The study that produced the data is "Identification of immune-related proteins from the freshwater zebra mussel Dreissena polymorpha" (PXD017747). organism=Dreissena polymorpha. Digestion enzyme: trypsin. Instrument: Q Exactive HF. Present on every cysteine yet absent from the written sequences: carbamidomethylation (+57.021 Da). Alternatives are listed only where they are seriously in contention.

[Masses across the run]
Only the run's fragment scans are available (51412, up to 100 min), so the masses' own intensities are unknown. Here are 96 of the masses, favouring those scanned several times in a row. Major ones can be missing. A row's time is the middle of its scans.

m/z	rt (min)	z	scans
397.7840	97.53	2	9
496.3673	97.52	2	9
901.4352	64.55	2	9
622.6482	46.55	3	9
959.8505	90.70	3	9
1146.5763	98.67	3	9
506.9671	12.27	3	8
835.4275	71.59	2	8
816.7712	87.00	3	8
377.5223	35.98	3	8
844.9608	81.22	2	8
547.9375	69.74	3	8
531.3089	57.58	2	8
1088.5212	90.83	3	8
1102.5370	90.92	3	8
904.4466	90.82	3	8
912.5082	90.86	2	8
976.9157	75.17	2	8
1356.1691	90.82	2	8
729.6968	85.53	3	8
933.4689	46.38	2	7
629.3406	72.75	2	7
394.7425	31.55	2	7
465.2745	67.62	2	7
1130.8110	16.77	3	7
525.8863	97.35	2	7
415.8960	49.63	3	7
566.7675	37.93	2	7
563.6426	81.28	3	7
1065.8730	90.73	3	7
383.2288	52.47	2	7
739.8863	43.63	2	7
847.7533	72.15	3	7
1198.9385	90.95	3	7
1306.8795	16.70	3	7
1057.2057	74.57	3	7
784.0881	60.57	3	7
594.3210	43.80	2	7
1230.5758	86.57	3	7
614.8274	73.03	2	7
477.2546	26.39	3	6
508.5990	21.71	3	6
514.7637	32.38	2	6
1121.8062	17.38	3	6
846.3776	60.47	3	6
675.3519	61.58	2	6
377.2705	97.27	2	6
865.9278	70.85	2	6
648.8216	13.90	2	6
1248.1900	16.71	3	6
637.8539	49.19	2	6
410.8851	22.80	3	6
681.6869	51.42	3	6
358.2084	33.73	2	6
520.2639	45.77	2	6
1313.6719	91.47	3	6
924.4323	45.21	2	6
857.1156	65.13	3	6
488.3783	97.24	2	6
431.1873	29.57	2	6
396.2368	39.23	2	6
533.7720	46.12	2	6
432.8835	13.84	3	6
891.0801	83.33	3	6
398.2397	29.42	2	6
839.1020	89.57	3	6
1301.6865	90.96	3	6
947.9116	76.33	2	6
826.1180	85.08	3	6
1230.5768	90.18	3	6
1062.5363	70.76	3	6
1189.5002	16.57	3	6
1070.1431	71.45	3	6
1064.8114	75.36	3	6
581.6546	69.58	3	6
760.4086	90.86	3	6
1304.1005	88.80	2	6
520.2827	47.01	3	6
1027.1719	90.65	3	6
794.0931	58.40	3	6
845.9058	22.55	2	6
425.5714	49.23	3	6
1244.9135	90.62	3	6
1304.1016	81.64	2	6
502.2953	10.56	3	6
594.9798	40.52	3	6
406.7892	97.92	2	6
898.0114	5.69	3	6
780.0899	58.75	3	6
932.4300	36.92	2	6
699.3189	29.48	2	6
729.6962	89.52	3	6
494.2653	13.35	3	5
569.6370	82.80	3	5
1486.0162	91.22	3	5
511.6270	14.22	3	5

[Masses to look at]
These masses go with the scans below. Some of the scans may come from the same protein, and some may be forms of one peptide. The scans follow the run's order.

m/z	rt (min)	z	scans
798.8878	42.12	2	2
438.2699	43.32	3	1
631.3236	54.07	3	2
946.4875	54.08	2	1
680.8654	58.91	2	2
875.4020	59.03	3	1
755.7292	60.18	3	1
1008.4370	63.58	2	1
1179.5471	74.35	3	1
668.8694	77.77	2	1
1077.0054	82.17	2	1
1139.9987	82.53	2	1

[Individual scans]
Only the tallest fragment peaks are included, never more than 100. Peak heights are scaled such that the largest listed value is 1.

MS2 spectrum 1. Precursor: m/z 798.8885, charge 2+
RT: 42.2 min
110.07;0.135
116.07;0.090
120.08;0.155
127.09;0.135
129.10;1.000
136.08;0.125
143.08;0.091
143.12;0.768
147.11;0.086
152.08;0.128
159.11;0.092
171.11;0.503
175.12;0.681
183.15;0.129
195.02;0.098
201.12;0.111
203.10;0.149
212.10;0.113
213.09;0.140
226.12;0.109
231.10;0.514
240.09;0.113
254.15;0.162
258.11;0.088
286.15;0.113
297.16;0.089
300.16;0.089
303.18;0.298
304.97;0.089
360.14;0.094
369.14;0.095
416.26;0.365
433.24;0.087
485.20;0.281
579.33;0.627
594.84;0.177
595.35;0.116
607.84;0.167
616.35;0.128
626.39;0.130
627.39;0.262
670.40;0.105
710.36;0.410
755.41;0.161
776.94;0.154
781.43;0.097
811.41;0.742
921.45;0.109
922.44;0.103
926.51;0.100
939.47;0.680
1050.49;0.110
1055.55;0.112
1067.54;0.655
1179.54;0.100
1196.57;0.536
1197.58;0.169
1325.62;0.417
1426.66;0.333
Possible sequences: {"AVTEEQQTMYLQR": 0.99}
From: Signal recognition particle subunit SRP68 (DPMN_025743, A0A9D4RC41)
Interpreted peaks: a2 at 143.12, y6 at 811.41, y1 at 175.12, y7 at 939.47, y8 at 1067.54, y4 at 579.33, y9 at 1196.57, int(TE) at 231.10, b2 at 171.11, y10 at 1325.62, y5 at 710.36, y3 at 416.26, y11 at 1426.66, y2 at 303.18, b3-H2O at 254.15, int(TE-CO) at 203.10, int(TE-H2O) at 213.09, imm Y at 136.08, int(EQ-H2O) at 240.09, y2-NH3 at 286.15, int(VT) at 201.12, y8-NH3 at 1050.49, y7-H2O at 921.45, y7-NH3 at 922.44, y9-NH3 at 1179.54, int(TEE) at 360.14, int(EQ) at 258.11

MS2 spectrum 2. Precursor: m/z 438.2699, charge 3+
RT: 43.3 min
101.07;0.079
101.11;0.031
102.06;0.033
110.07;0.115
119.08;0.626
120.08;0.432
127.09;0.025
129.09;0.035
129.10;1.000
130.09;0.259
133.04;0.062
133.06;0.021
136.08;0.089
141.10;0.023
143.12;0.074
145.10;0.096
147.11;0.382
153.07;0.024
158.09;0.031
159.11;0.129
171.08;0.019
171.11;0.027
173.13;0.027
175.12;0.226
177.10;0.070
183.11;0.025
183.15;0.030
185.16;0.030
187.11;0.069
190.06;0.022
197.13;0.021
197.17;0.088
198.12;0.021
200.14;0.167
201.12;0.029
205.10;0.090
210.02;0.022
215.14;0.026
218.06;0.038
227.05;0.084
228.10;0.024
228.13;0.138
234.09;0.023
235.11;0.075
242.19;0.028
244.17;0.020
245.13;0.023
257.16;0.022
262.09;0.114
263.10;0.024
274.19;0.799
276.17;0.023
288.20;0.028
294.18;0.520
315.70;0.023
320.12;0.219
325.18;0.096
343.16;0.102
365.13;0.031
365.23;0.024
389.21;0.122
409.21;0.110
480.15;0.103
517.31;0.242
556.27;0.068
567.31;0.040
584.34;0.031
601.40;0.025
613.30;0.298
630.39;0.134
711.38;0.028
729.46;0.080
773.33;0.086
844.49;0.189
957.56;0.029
Possible sequences: {"KINIDVIKDVR": 0.99}
From: Signal recognition particle subunit SRP68 (DPMN_025743, A0A9D4RC41)
Interpreted peaks: y2 at 274.19, y4 at 517.31, y1 at 175.12, y7 at 844.49, y5 at 630.39, y3 at 389.21, int(NID) at 343.16, y6 at 729.46, b5-NH3 at 567.31, a1 at 101.11, y1-NH3 at 158.09, b5 at 584.34, y8 at 957.56, b2 at 242.19, y6^2 at 365.23, y5^2 at 315.70, y2-NH3 at 257.16

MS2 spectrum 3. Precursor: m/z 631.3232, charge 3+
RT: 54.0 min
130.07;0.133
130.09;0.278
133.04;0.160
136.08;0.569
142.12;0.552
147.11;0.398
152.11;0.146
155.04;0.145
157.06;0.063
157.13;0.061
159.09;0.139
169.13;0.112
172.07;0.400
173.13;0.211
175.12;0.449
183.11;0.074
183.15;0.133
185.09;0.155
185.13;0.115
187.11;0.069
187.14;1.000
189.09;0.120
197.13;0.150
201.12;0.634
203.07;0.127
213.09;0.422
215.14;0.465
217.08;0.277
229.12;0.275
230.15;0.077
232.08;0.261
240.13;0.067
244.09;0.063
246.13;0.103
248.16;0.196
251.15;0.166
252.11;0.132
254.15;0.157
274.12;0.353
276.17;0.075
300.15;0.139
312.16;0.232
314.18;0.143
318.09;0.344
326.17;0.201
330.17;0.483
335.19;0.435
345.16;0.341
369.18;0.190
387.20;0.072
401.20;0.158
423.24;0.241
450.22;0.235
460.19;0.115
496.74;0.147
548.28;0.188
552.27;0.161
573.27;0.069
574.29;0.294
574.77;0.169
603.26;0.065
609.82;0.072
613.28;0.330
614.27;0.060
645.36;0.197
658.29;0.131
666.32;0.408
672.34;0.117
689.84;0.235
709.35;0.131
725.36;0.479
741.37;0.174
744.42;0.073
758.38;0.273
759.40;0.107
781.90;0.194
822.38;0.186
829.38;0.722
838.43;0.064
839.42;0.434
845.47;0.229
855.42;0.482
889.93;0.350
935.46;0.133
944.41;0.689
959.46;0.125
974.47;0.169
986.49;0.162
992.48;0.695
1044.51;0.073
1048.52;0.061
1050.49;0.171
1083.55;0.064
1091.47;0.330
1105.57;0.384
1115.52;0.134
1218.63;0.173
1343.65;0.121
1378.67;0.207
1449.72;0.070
Possible sequences: {"ITDIACLLHNKYDSTK": 0.99}
From: Peptidase A1 domain-containing protein (DPMN_011432, A0A9D4S1U7)
Interpreted peaks: a2 at 187.14, y8 at 992.48, int(DI-CO) at 201.12, imm Y at 136.08, b3 at 330.17, y7 at 855.42, y12^2 at 725.36, b2 at 215.14, y3 at 335.19, y14^2 at 839.42, y1 at 147.11, y9 at 1105.57, int(CL) at 274.12, y15^2 at 889.93, int(IAC) at 345.16, y5 at 613.28, y1-NH3 at 130.09, int(TD) at 217.08, int(DI) at 229.12, int(AC) at 232.08, y11^2 at 689.84, y4 at 450.22, b3-H2O at 312.16, y11 at 1378.67, y2 at 248.16, y13^2 at 781.90, y6 at 741.37, y8-H2O at 974.47, int(LH) at 251.15, imm C(cam) at 133.04, int(TDIA) at 401.20, b2-H2O at 197.13, y8^2 at 496.74, int(DIA) at 300.15, y3-H2O^2 at 159.09, int(HN) at 252.11, int(DS) at 203.07, int(ST) at 189.09, int(DIAC) at 460.19, int(IA) at 185.13, int(CL-CO) at 246.13, y2-H2O at 230.15, y10^2 at 609.82, int(CLL) at 387.20, y12 at 1449.72, int(IA-CO) at 157.13
Likely co-fragmented peptide: GNFDYNEFTR, charge 2, m/z 631.78; its peaks: b2 at 172.07, y1 at 175.12, y2 at 276.17, y3 at 423.24, y4 at 552.27, y5 at 666.32, y6 at 829.38, y7 at 944.41, y8 at 1091.47

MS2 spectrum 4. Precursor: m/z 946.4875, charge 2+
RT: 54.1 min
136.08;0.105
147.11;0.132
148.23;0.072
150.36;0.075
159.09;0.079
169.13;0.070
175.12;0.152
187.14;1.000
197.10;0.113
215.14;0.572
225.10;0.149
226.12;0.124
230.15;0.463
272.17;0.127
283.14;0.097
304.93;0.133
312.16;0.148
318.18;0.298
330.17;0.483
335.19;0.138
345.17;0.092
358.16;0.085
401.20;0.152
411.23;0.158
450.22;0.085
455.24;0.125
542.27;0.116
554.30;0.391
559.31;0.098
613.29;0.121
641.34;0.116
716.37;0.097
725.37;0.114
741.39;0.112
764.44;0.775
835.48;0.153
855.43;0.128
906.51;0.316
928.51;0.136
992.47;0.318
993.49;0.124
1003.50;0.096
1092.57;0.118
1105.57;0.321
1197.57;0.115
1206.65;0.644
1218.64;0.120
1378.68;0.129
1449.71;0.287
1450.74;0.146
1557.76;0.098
Same neutral mass as scan 3, at another charge and at about the same time. The peaks in common include scan 3's y5, y6, y7, y8, y9, y11, y12 and y12^2.
Possible sequences: {"ITDIACLLHNKYDSTK": 0.99}
From: Peptidase A1 domain-containing protein (DPMN_011432, A0A9D4S1U7)
Interpreted peaks: a2 at 187.14, b2 at 215.14, b3 at 330.17, y2-H2O at 230.15, y9 at 1105.57, y8 at 992.47, y12 at 1449.71, int(TDIA) at 401.20, b3-H2O at 312.16, y3 at 335.19, y1 at 147.11, y11 at 1378.68, y7 at 855.43, y5 at 613.29, y10 at 1218.64, y12^2 at 725.37, y6 at 741.39, imm Y at 136.08, b13 at 1557.76, y12-H2O^2 at 716.37, y4 at 450.22

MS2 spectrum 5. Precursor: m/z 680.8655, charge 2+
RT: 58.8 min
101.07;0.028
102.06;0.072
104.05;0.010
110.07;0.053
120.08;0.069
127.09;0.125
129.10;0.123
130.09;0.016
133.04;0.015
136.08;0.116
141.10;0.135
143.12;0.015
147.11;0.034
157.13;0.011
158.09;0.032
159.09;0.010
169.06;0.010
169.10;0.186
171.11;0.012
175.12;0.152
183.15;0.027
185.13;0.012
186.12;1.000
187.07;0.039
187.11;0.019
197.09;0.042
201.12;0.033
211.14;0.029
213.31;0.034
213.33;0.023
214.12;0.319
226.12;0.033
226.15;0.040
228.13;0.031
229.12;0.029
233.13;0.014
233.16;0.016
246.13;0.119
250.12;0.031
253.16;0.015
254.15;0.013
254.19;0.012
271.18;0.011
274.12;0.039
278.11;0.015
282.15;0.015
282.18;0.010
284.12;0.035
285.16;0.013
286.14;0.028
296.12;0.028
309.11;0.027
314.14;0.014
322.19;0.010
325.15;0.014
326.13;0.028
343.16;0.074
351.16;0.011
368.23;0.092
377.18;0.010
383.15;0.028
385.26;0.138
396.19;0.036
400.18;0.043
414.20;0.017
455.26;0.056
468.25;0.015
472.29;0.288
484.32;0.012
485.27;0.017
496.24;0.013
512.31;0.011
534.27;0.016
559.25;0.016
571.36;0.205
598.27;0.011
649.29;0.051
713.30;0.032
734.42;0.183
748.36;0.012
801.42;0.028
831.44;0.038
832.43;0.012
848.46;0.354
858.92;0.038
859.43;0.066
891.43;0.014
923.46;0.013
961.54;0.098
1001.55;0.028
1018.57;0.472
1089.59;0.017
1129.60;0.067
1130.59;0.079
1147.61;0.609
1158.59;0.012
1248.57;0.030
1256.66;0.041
Possible sequences: {"NVEGLNYVSPIR": 0.99}
From: Dipeptidyl peptidase 1 (DPMN_120443, A0A9D4JS42)
Interpreted peaks: a2 at 186.12, y10 at 1147.61, y9 at 1018.57, y7 at 848.46, b2 at 214.12, y4 at 472.29, y5 at 571.36, int(VS-H2O) at 169.10, y6 at 734.42, y1 at 175.12, y3 at 385.26, imm Y at 136.08, y8 at 961.54, y3-NH3 at 368.23, y10-NH3 at 1130.59, b3 at 343.16, imm E at 102.06, y10-H2O at 1129.60, y4-NH3 at 455.26, b4 at 400.18, b2-NH3 at 197.09, int(EG) at 187.07, y7-NH3 at 831.44, int(VE-CO) at 201.12, y1-NH3 at 158.09, int(LN) at 228.13, int(NY-CO) at 250.12, int(PI) at 211.14, int(VE) at 229.12, b3-NH3 at 326.13, int(VEG) at 286.14, b4-NH3 at 383.15, y9-NH3 at 1001.55, int(PI-CO) at 183.15, int(VS) at 187.11, int(EGLN) at 414.20, int(NY) at 278.11, int(GL-CO) at 143.12, b3-H2O at 325.15, b5-NH3 at 496.24, int(GLN) at 285.16, int(GL) at 171.11, y2-NH3 at 271.18, int(NYV) at 377.18, int(EG-H2O) at 169.06

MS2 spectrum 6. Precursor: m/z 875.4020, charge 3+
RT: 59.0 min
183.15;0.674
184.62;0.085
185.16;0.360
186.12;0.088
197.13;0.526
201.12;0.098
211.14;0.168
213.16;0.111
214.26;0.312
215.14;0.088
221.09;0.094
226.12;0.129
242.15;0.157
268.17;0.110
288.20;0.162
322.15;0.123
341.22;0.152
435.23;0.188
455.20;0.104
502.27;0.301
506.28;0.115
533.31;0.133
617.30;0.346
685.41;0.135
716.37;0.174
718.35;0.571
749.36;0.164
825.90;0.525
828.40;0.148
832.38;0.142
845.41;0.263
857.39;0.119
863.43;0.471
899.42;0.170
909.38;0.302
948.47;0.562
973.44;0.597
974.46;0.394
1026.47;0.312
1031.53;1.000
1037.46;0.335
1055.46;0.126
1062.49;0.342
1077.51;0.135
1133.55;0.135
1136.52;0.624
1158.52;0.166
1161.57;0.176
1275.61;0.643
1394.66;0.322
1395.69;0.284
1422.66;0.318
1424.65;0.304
Possible sequences: {"VYSTRYEYVGGFYGACNEALM[Oxidation]R with an M+2 precursor": 0.90}
From: Dipeptidyl peptidase 1 (DPMN_120443, A0A9D4JS42)
Interpreted peaks: b11 at 1275.61, y10-CH4SO at 1136.52, y5-H2O at 617.30, b8 at 1062.49, y9 at 1037.46, b12 at 1422.66, y7 at 909.38, b9 at 1161.57, b7 at 899.42, y6 at 749.36, y2 at 322.15, b15^2 at 857.39, y4 at 506.28, y7^2 at 455.20

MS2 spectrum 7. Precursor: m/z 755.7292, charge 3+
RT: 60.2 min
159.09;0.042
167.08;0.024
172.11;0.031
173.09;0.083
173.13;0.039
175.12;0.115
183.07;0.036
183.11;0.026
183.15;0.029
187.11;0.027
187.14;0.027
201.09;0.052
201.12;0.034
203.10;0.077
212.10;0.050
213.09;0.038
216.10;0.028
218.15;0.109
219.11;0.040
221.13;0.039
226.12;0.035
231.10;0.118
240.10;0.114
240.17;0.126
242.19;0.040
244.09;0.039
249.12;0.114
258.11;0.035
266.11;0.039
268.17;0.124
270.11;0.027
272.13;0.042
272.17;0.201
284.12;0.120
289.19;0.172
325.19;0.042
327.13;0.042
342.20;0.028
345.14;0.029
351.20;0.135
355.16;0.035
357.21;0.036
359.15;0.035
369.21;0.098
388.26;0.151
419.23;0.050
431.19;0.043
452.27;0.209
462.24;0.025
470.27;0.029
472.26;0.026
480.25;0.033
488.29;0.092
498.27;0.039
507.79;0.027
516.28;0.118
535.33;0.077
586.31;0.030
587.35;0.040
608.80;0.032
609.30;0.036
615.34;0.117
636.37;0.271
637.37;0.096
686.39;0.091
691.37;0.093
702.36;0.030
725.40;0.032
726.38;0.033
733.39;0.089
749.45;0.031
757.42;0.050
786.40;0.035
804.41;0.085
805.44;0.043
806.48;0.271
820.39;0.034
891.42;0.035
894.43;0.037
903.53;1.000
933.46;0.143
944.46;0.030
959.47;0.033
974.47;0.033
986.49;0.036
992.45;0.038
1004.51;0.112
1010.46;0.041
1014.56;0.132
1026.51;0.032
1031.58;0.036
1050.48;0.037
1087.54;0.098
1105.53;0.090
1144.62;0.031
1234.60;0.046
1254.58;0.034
Possible sequences: {"IKDQTFAEATEQPGITFVAAK": 0.99}
From: Peptidase A1 domain-containing protein (DPMN_011432, A0A9D4S1U7)
Interpreted peaks: y9 at 903.53, y6 at 636.37, y8 at 806.48, y9^2 at 452.27, y3 at 289.19, y4 at 388.26, b8 at 933.46, y10-NH3 at 1014.56, y5^2 at 268.17, int(PGITF) at 516.28, int(TE) at 231.10, int(TF) at 249.12, int(EQ-H2O) at 240.10, b9 at 1004.51, y2 at 218.15, b10-H2O at 1087.54, int(PGIT) at 369.21, b10 at 1105.53, b6 at 733.39, b7 at 804.41, int(AT) at 173.09, int(TE-CO) at 203.10, y5 at 535.33, int(AE) at 201.09, int(GITF) at 419.23, b11 at 1234.60, int(AEA) at 272.13, int(DQT-H2O) at 327.13, b2 at 242.19, int(FA) at 219.11, int(DQ) at 244.09, int(TF-CO) at 221.13, int(TE-H2O) at 213.09, b9-H2O at 986.49, b3 at 357.21, int(AE-H2O) at 183.07, y10 at 1031.58, int(TEQ) at 359.15, int(EQP) at 355.16, int(QP) at 226.12, int(EQ) at 258.11, y2-NH3 at 201.12, b11-H2O^2 at 608.80, y7 at 749.45, b5 at 586.31, int(DQT) at 345.14, int(DQ-CO) at 216.10, y10-NH3^2 at 507.79

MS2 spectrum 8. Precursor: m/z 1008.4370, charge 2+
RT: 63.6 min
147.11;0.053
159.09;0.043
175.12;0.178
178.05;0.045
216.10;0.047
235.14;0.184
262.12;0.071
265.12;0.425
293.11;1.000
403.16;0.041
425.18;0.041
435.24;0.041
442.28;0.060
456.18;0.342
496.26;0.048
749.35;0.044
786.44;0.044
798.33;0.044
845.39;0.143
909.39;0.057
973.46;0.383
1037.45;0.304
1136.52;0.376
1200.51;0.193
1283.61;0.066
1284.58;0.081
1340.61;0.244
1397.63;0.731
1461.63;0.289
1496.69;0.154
Possible sequences: {"YEYVGGFYGACNEALM[Oxidation]R": 0.99}
From: Dipeptidyl peptidase 1 (DPMN_120443, A0A9D4JS42)
Interpreted peaks: b2 at 293.11, y13-CH4SO at 1397.63, a2 at 265.12, y9-CH4SO at 973.46, y10-CH4SO at 1136.52, b3 at 456.18, y9 at 1037.45, y13 at 1461.63, y12-CH4SO at 1340.61, y10 at 1200.51, y1 at 175.12, y14-CH4SO at 1496.69, y7-CH4SO at 845.39, int(GGF) at 262.12, y4-CH4SO at 442.28, y7 at 909.39, y6 at 749.35, y3 at 435.24, int(GGFY) at 425.18

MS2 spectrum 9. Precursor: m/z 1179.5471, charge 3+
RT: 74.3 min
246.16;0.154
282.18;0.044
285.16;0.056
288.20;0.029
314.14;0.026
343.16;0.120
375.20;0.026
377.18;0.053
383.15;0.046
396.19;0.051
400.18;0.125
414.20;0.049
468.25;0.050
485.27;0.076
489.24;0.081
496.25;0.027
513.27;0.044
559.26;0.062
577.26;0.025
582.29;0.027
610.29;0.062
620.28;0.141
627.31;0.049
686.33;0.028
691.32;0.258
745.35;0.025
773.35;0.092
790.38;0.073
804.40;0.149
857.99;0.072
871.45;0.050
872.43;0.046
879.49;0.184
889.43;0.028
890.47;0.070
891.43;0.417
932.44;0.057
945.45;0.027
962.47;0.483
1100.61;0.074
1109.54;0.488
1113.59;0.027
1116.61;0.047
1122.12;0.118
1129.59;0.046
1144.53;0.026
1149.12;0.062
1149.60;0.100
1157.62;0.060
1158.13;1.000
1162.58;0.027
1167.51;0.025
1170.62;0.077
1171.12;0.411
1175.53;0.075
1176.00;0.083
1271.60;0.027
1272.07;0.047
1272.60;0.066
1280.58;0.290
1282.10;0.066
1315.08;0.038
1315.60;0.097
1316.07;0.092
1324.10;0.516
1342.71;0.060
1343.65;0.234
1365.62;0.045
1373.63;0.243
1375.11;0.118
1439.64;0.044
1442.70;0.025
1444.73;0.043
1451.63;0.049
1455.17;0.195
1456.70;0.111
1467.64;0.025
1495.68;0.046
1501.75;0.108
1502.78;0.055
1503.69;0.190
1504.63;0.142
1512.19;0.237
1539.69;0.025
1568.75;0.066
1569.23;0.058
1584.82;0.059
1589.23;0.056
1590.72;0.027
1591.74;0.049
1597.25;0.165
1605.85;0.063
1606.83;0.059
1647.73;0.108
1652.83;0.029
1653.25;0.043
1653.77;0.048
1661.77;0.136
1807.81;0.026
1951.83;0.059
Possible sequences: {"NVEGLNYVSPIRNQGSCGSCYAFASLAMNEAR with an M+1 precursor": 0.99}
From: Dipeptidyl peptidase 1 (DPMN_120443, A0A9D4JS42)
Interpreted peaks: y24^2 at 1324.10, y10 at 1109.54, y9 at 962.47, y8 at 891.43, y23^2 at 1280.58, y6 at 691.32, y25^2 at 1373.63, y27^2 at 1512.19, y12 at 1343.65, y26^2 at 1455.17, y13 at 1503.69, y29^2 at 1597.25, y2 at 246.16, y7 at 804.40, y5 at 620.28, y30^2 at 1661.77, b4 at 400.18, b3 at 343.16, y15 at 1647.73, y24-NH3^2 at 1315.60, b7-NH3 at 773.35, y4 at 489.24, a5 at 485.27, y21^2 at 1175.53, b7 at 790.38, y28^2 at 1568.75, b6-NH3 at 610.29, b12 at 1342.71, b14 at 1584.82, y18 at 1951.83, int(GLN) at 285.16, int(NYV) at 377.18, b8-H2O at 871.45, int(EGLN) at 414.20, b6 at 627.31, y23-NH3^2 at 1272.07, b4-NH3 at 383.15, b5 at 513.27, y30-NH3^2 at 1653.25, y24-H2O^2 at 1315.08, b8 at 889.43, y11-H2O at 1162.58, b5-NH3 at 496.25, y11-NH3^2 at 582.29, y9-NH3 at 945.45, y14 at 1590.72, y3 at 375.20

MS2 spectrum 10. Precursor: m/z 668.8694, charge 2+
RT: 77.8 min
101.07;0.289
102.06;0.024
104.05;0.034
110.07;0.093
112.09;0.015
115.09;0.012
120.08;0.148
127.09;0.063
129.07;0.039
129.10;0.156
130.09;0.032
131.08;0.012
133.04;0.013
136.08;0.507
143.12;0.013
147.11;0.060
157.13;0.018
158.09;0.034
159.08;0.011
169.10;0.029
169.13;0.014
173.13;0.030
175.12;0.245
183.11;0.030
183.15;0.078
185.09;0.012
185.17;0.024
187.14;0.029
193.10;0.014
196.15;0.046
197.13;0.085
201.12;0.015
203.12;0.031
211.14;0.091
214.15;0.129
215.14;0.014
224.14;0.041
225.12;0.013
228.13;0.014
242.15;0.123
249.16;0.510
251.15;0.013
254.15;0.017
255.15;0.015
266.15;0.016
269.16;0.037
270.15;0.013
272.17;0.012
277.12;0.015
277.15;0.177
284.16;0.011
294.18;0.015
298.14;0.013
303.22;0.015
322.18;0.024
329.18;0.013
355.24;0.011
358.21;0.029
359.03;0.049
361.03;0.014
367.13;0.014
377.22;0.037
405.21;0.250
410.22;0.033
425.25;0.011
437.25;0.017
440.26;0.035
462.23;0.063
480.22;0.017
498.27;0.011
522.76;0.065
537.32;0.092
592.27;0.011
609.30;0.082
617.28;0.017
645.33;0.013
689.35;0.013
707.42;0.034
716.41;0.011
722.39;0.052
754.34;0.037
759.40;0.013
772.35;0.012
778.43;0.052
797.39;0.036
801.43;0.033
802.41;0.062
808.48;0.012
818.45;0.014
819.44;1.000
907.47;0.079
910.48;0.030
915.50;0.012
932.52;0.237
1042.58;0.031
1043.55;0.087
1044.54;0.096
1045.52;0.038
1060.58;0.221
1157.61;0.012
Possible sequences: {"YIQLPLFSAER": 0.99}
From: Signal recognition particle subunit SRP68 (DPMN_025743, A0A9D4RC41)
Interpreted peaks: y7 at 819.44, a2 at 249.16, imm Y at 136.08, imm Q at 101.07, b3 at 405.21, y1 at 175.12, y8 at 932.52, y9 at 1060.58, b2 at 277.15, imm F at 120.08, int(IQ-CO) at 214.15, int(IQ) at 242.15, int(LP) at 211.14, y9-NH3 at 1043.55, y5 at 609.30, int(LP-CO) at 183.15, y4 at 462.23, y7-NH3 at 802.41, y6 at 722.39, a3 at 377.22, y1-NH3 at 158.09, y7-H2O at 801.43, y7^2 at 410.22, y9-H2O at 1042.58, int(PLF) at 358.21, imm E at 102.06, imm R-NH3 at 112.09, int(PLFSAE) at 645.33, y8-NH3 at 915.50, int(SA-CO) at 131.08, int(IQL) at 355.24, y5-NH3 at 592.27, int(SA) at 159.08

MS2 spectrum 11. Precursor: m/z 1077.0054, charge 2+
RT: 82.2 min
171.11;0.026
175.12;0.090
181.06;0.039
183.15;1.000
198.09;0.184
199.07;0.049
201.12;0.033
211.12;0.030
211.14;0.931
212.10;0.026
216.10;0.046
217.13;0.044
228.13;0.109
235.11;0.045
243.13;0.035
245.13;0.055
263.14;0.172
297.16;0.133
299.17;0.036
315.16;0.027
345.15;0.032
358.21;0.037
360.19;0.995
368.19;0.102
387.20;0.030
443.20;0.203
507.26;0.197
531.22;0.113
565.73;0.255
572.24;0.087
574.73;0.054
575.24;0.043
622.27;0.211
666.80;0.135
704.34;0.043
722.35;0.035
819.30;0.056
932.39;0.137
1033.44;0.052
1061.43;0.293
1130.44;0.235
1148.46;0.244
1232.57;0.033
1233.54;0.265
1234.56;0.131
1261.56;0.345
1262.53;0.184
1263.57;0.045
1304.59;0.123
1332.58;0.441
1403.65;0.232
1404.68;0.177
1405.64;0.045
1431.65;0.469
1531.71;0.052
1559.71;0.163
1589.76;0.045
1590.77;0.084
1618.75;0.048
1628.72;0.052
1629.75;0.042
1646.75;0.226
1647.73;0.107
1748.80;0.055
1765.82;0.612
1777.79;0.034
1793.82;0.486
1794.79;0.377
Possible sequences: {"RGNDECSIESIAVQSFPIM": 0.99}
From: Dipeptidyl peptidase 1 (DPMN_120443, A0A9D4JS42)
Interpreted peaks: int(PI-CO) at 183.15, y3 at 360.19, int(PI) at 211.14, a16 at 1765.82, b16 at 1793.82, b13 at 1431.65, b12 at 1332.58, b11 at 1261.56, b9 at 1061.43, b10-H2O^2 at 565.73, b10 at 1148.46, b10-H2O at 1130.44, a13 at 1403.65, b15 at 1646.75, b11-H2O^2 at 622.27, b4 at 443.20, y4 at 507.26, int(QS-H2O) at 198.09, y2 at 263.14, b14 at 1559.71, b8 at 932.39, b12^2 at 666.80, int(VQS-H2O) at 297.16, a12 at 1304.59, b9^2 at 531.22, int(VQ) at 228.13, b5 at 572.24, b7 at 819.30, int(FP) at 245.13, b10^2 at 574.73, a9 at 1033.44, a14 at 1531.71, b15-H2O at 1628.72, a15 at 1618.75, int(QS) at 216.10, int(SF) at 235.11, int(FP-CO) at 217.13, y6-H2O at 704.34, int(FPI) at 358.21, int(AVQ) at 299.17, int(IE) at 243.13, y6 at 722.35, int(SI) at 201.12, int(VQS) at 315.16, int(AV) at 171.11

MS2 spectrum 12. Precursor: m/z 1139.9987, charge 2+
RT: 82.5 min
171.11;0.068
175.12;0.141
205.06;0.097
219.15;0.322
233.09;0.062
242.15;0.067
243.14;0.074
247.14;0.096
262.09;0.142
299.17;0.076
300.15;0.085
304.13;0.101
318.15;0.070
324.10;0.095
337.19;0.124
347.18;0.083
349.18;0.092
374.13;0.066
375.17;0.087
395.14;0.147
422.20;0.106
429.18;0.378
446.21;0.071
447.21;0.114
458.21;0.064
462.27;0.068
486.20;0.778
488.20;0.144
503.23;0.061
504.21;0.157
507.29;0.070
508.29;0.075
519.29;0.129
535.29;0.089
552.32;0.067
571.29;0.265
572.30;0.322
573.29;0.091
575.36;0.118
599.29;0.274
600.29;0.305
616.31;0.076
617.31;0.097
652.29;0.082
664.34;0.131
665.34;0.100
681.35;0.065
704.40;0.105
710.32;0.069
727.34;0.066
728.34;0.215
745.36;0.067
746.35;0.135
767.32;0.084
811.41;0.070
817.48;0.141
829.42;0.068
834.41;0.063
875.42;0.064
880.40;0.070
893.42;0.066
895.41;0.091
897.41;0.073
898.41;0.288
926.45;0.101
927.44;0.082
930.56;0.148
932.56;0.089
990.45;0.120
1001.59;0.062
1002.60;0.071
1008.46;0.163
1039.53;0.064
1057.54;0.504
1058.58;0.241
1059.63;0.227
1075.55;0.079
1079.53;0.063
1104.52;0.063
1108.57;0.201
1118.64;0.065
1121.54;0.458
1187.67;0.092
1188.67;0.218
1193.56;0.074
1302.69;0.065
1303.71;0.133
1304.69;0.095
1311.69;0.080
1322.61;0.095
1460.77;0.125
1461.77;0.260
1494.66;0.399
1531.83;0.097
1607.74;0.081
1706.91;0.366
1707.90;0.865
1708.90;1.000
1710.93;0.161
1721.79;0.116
Possible sequences: {"YCAYNIGDENALSELMEMR": 0.90}
From: Signal recognition particle subunit SRP68 (DPMN_025743, A0A9D4RC41)
Interpreted peaks: y13 at 1494.66, b3 at 395.14, y1 at 175.12, y15 at 1721.79, b2 at 324.10, y11 at 1322.61, y7 at 895.41, b6-H2O at 767.32, y14 at 1607.74, y10 at 1193.56, y12-H2O^2 at 710.32, y9 at 1079.53

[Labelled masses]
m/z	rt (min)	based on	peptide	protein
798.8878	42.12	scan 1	AVTEEQQTMYLQR	Signal recognition particle subunit SRP68 (A0A9D4RC41)
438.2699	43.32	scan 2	KINIDVIKDVR	Signal recognition particle subunit SRP68 (A0A9D4RC41)
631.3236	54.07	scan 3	ITDIACLLHNKYDSTK	Peptidase A1 domain-containing protein (A0A9D4S1U7)
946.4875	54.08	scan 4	ITDIACLLHNKYDSTK	Peptidase A1 domain-containing protein (A0A9D4S1U7)
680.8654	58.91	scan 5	NVEGLNYVSPIR	Dipeptidyl peptidase 1 (A0A9D4JS42)
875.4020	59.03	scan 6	VYSTRYEYVGGFYGACNEALM[Oxidation]R with an M+2 precursor	Dipeptidyl peptidase 1 (A0A9D4JS42)
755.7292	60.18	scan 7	IKDQTFAEATEQPGITFVAAK	Peptidase A1 domain-containing protein (A0A9D4S1U7)
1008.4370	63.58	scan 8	YEYVGGFYGACNEALM[Oxidation]R	Dipeptidyl peptidase 1 (A0A9D4JS42)
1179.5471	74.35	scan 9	NVEGLNYVSPIRNQGSCGSCYAFASLAMNEAR with an M+1 precursor	Dipeptidyl peptidase 1 (A0A9D4JS42)
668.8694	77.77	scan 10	YIQLPLFSAER	Signal recognition particle subunit SRP68 (A0A9D4RC41)
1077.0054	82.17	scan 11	RGNDECSIESIAVQSFPIM	Dipeptidyl peptidase 1 (A0A9D4JS42)
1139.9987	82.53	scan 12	YCAYNIGDENALSELMEMR	Signal recognition particle subunit SRP68 (A0A9D4RC41)

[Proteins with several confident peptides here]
- Scans 1, 2, 10 and 12: 4 peptides of Signal recognition particle subunit SRP68 (DPMN_025743, A0A9D4RC41). These scans cover residues 37-58, 149-161 and 171-189 of its 554 residues.
- Scans 3, 4 and 7: 2 peptides of Peptidase A1 domain-containing protein (DPMN_011432, A0A9D4S1U7). These scans cover residues 103-118 and 154-174 of its 418 residues.
- Scans 5, 6, 8, 9 and 11: 5 peptides of Dipeptidyl peptidase 1 (DPMN_120443, A0A9D4JS42). These scans cover residues 241-272, 342-363 and 448-466 of its 466 residues.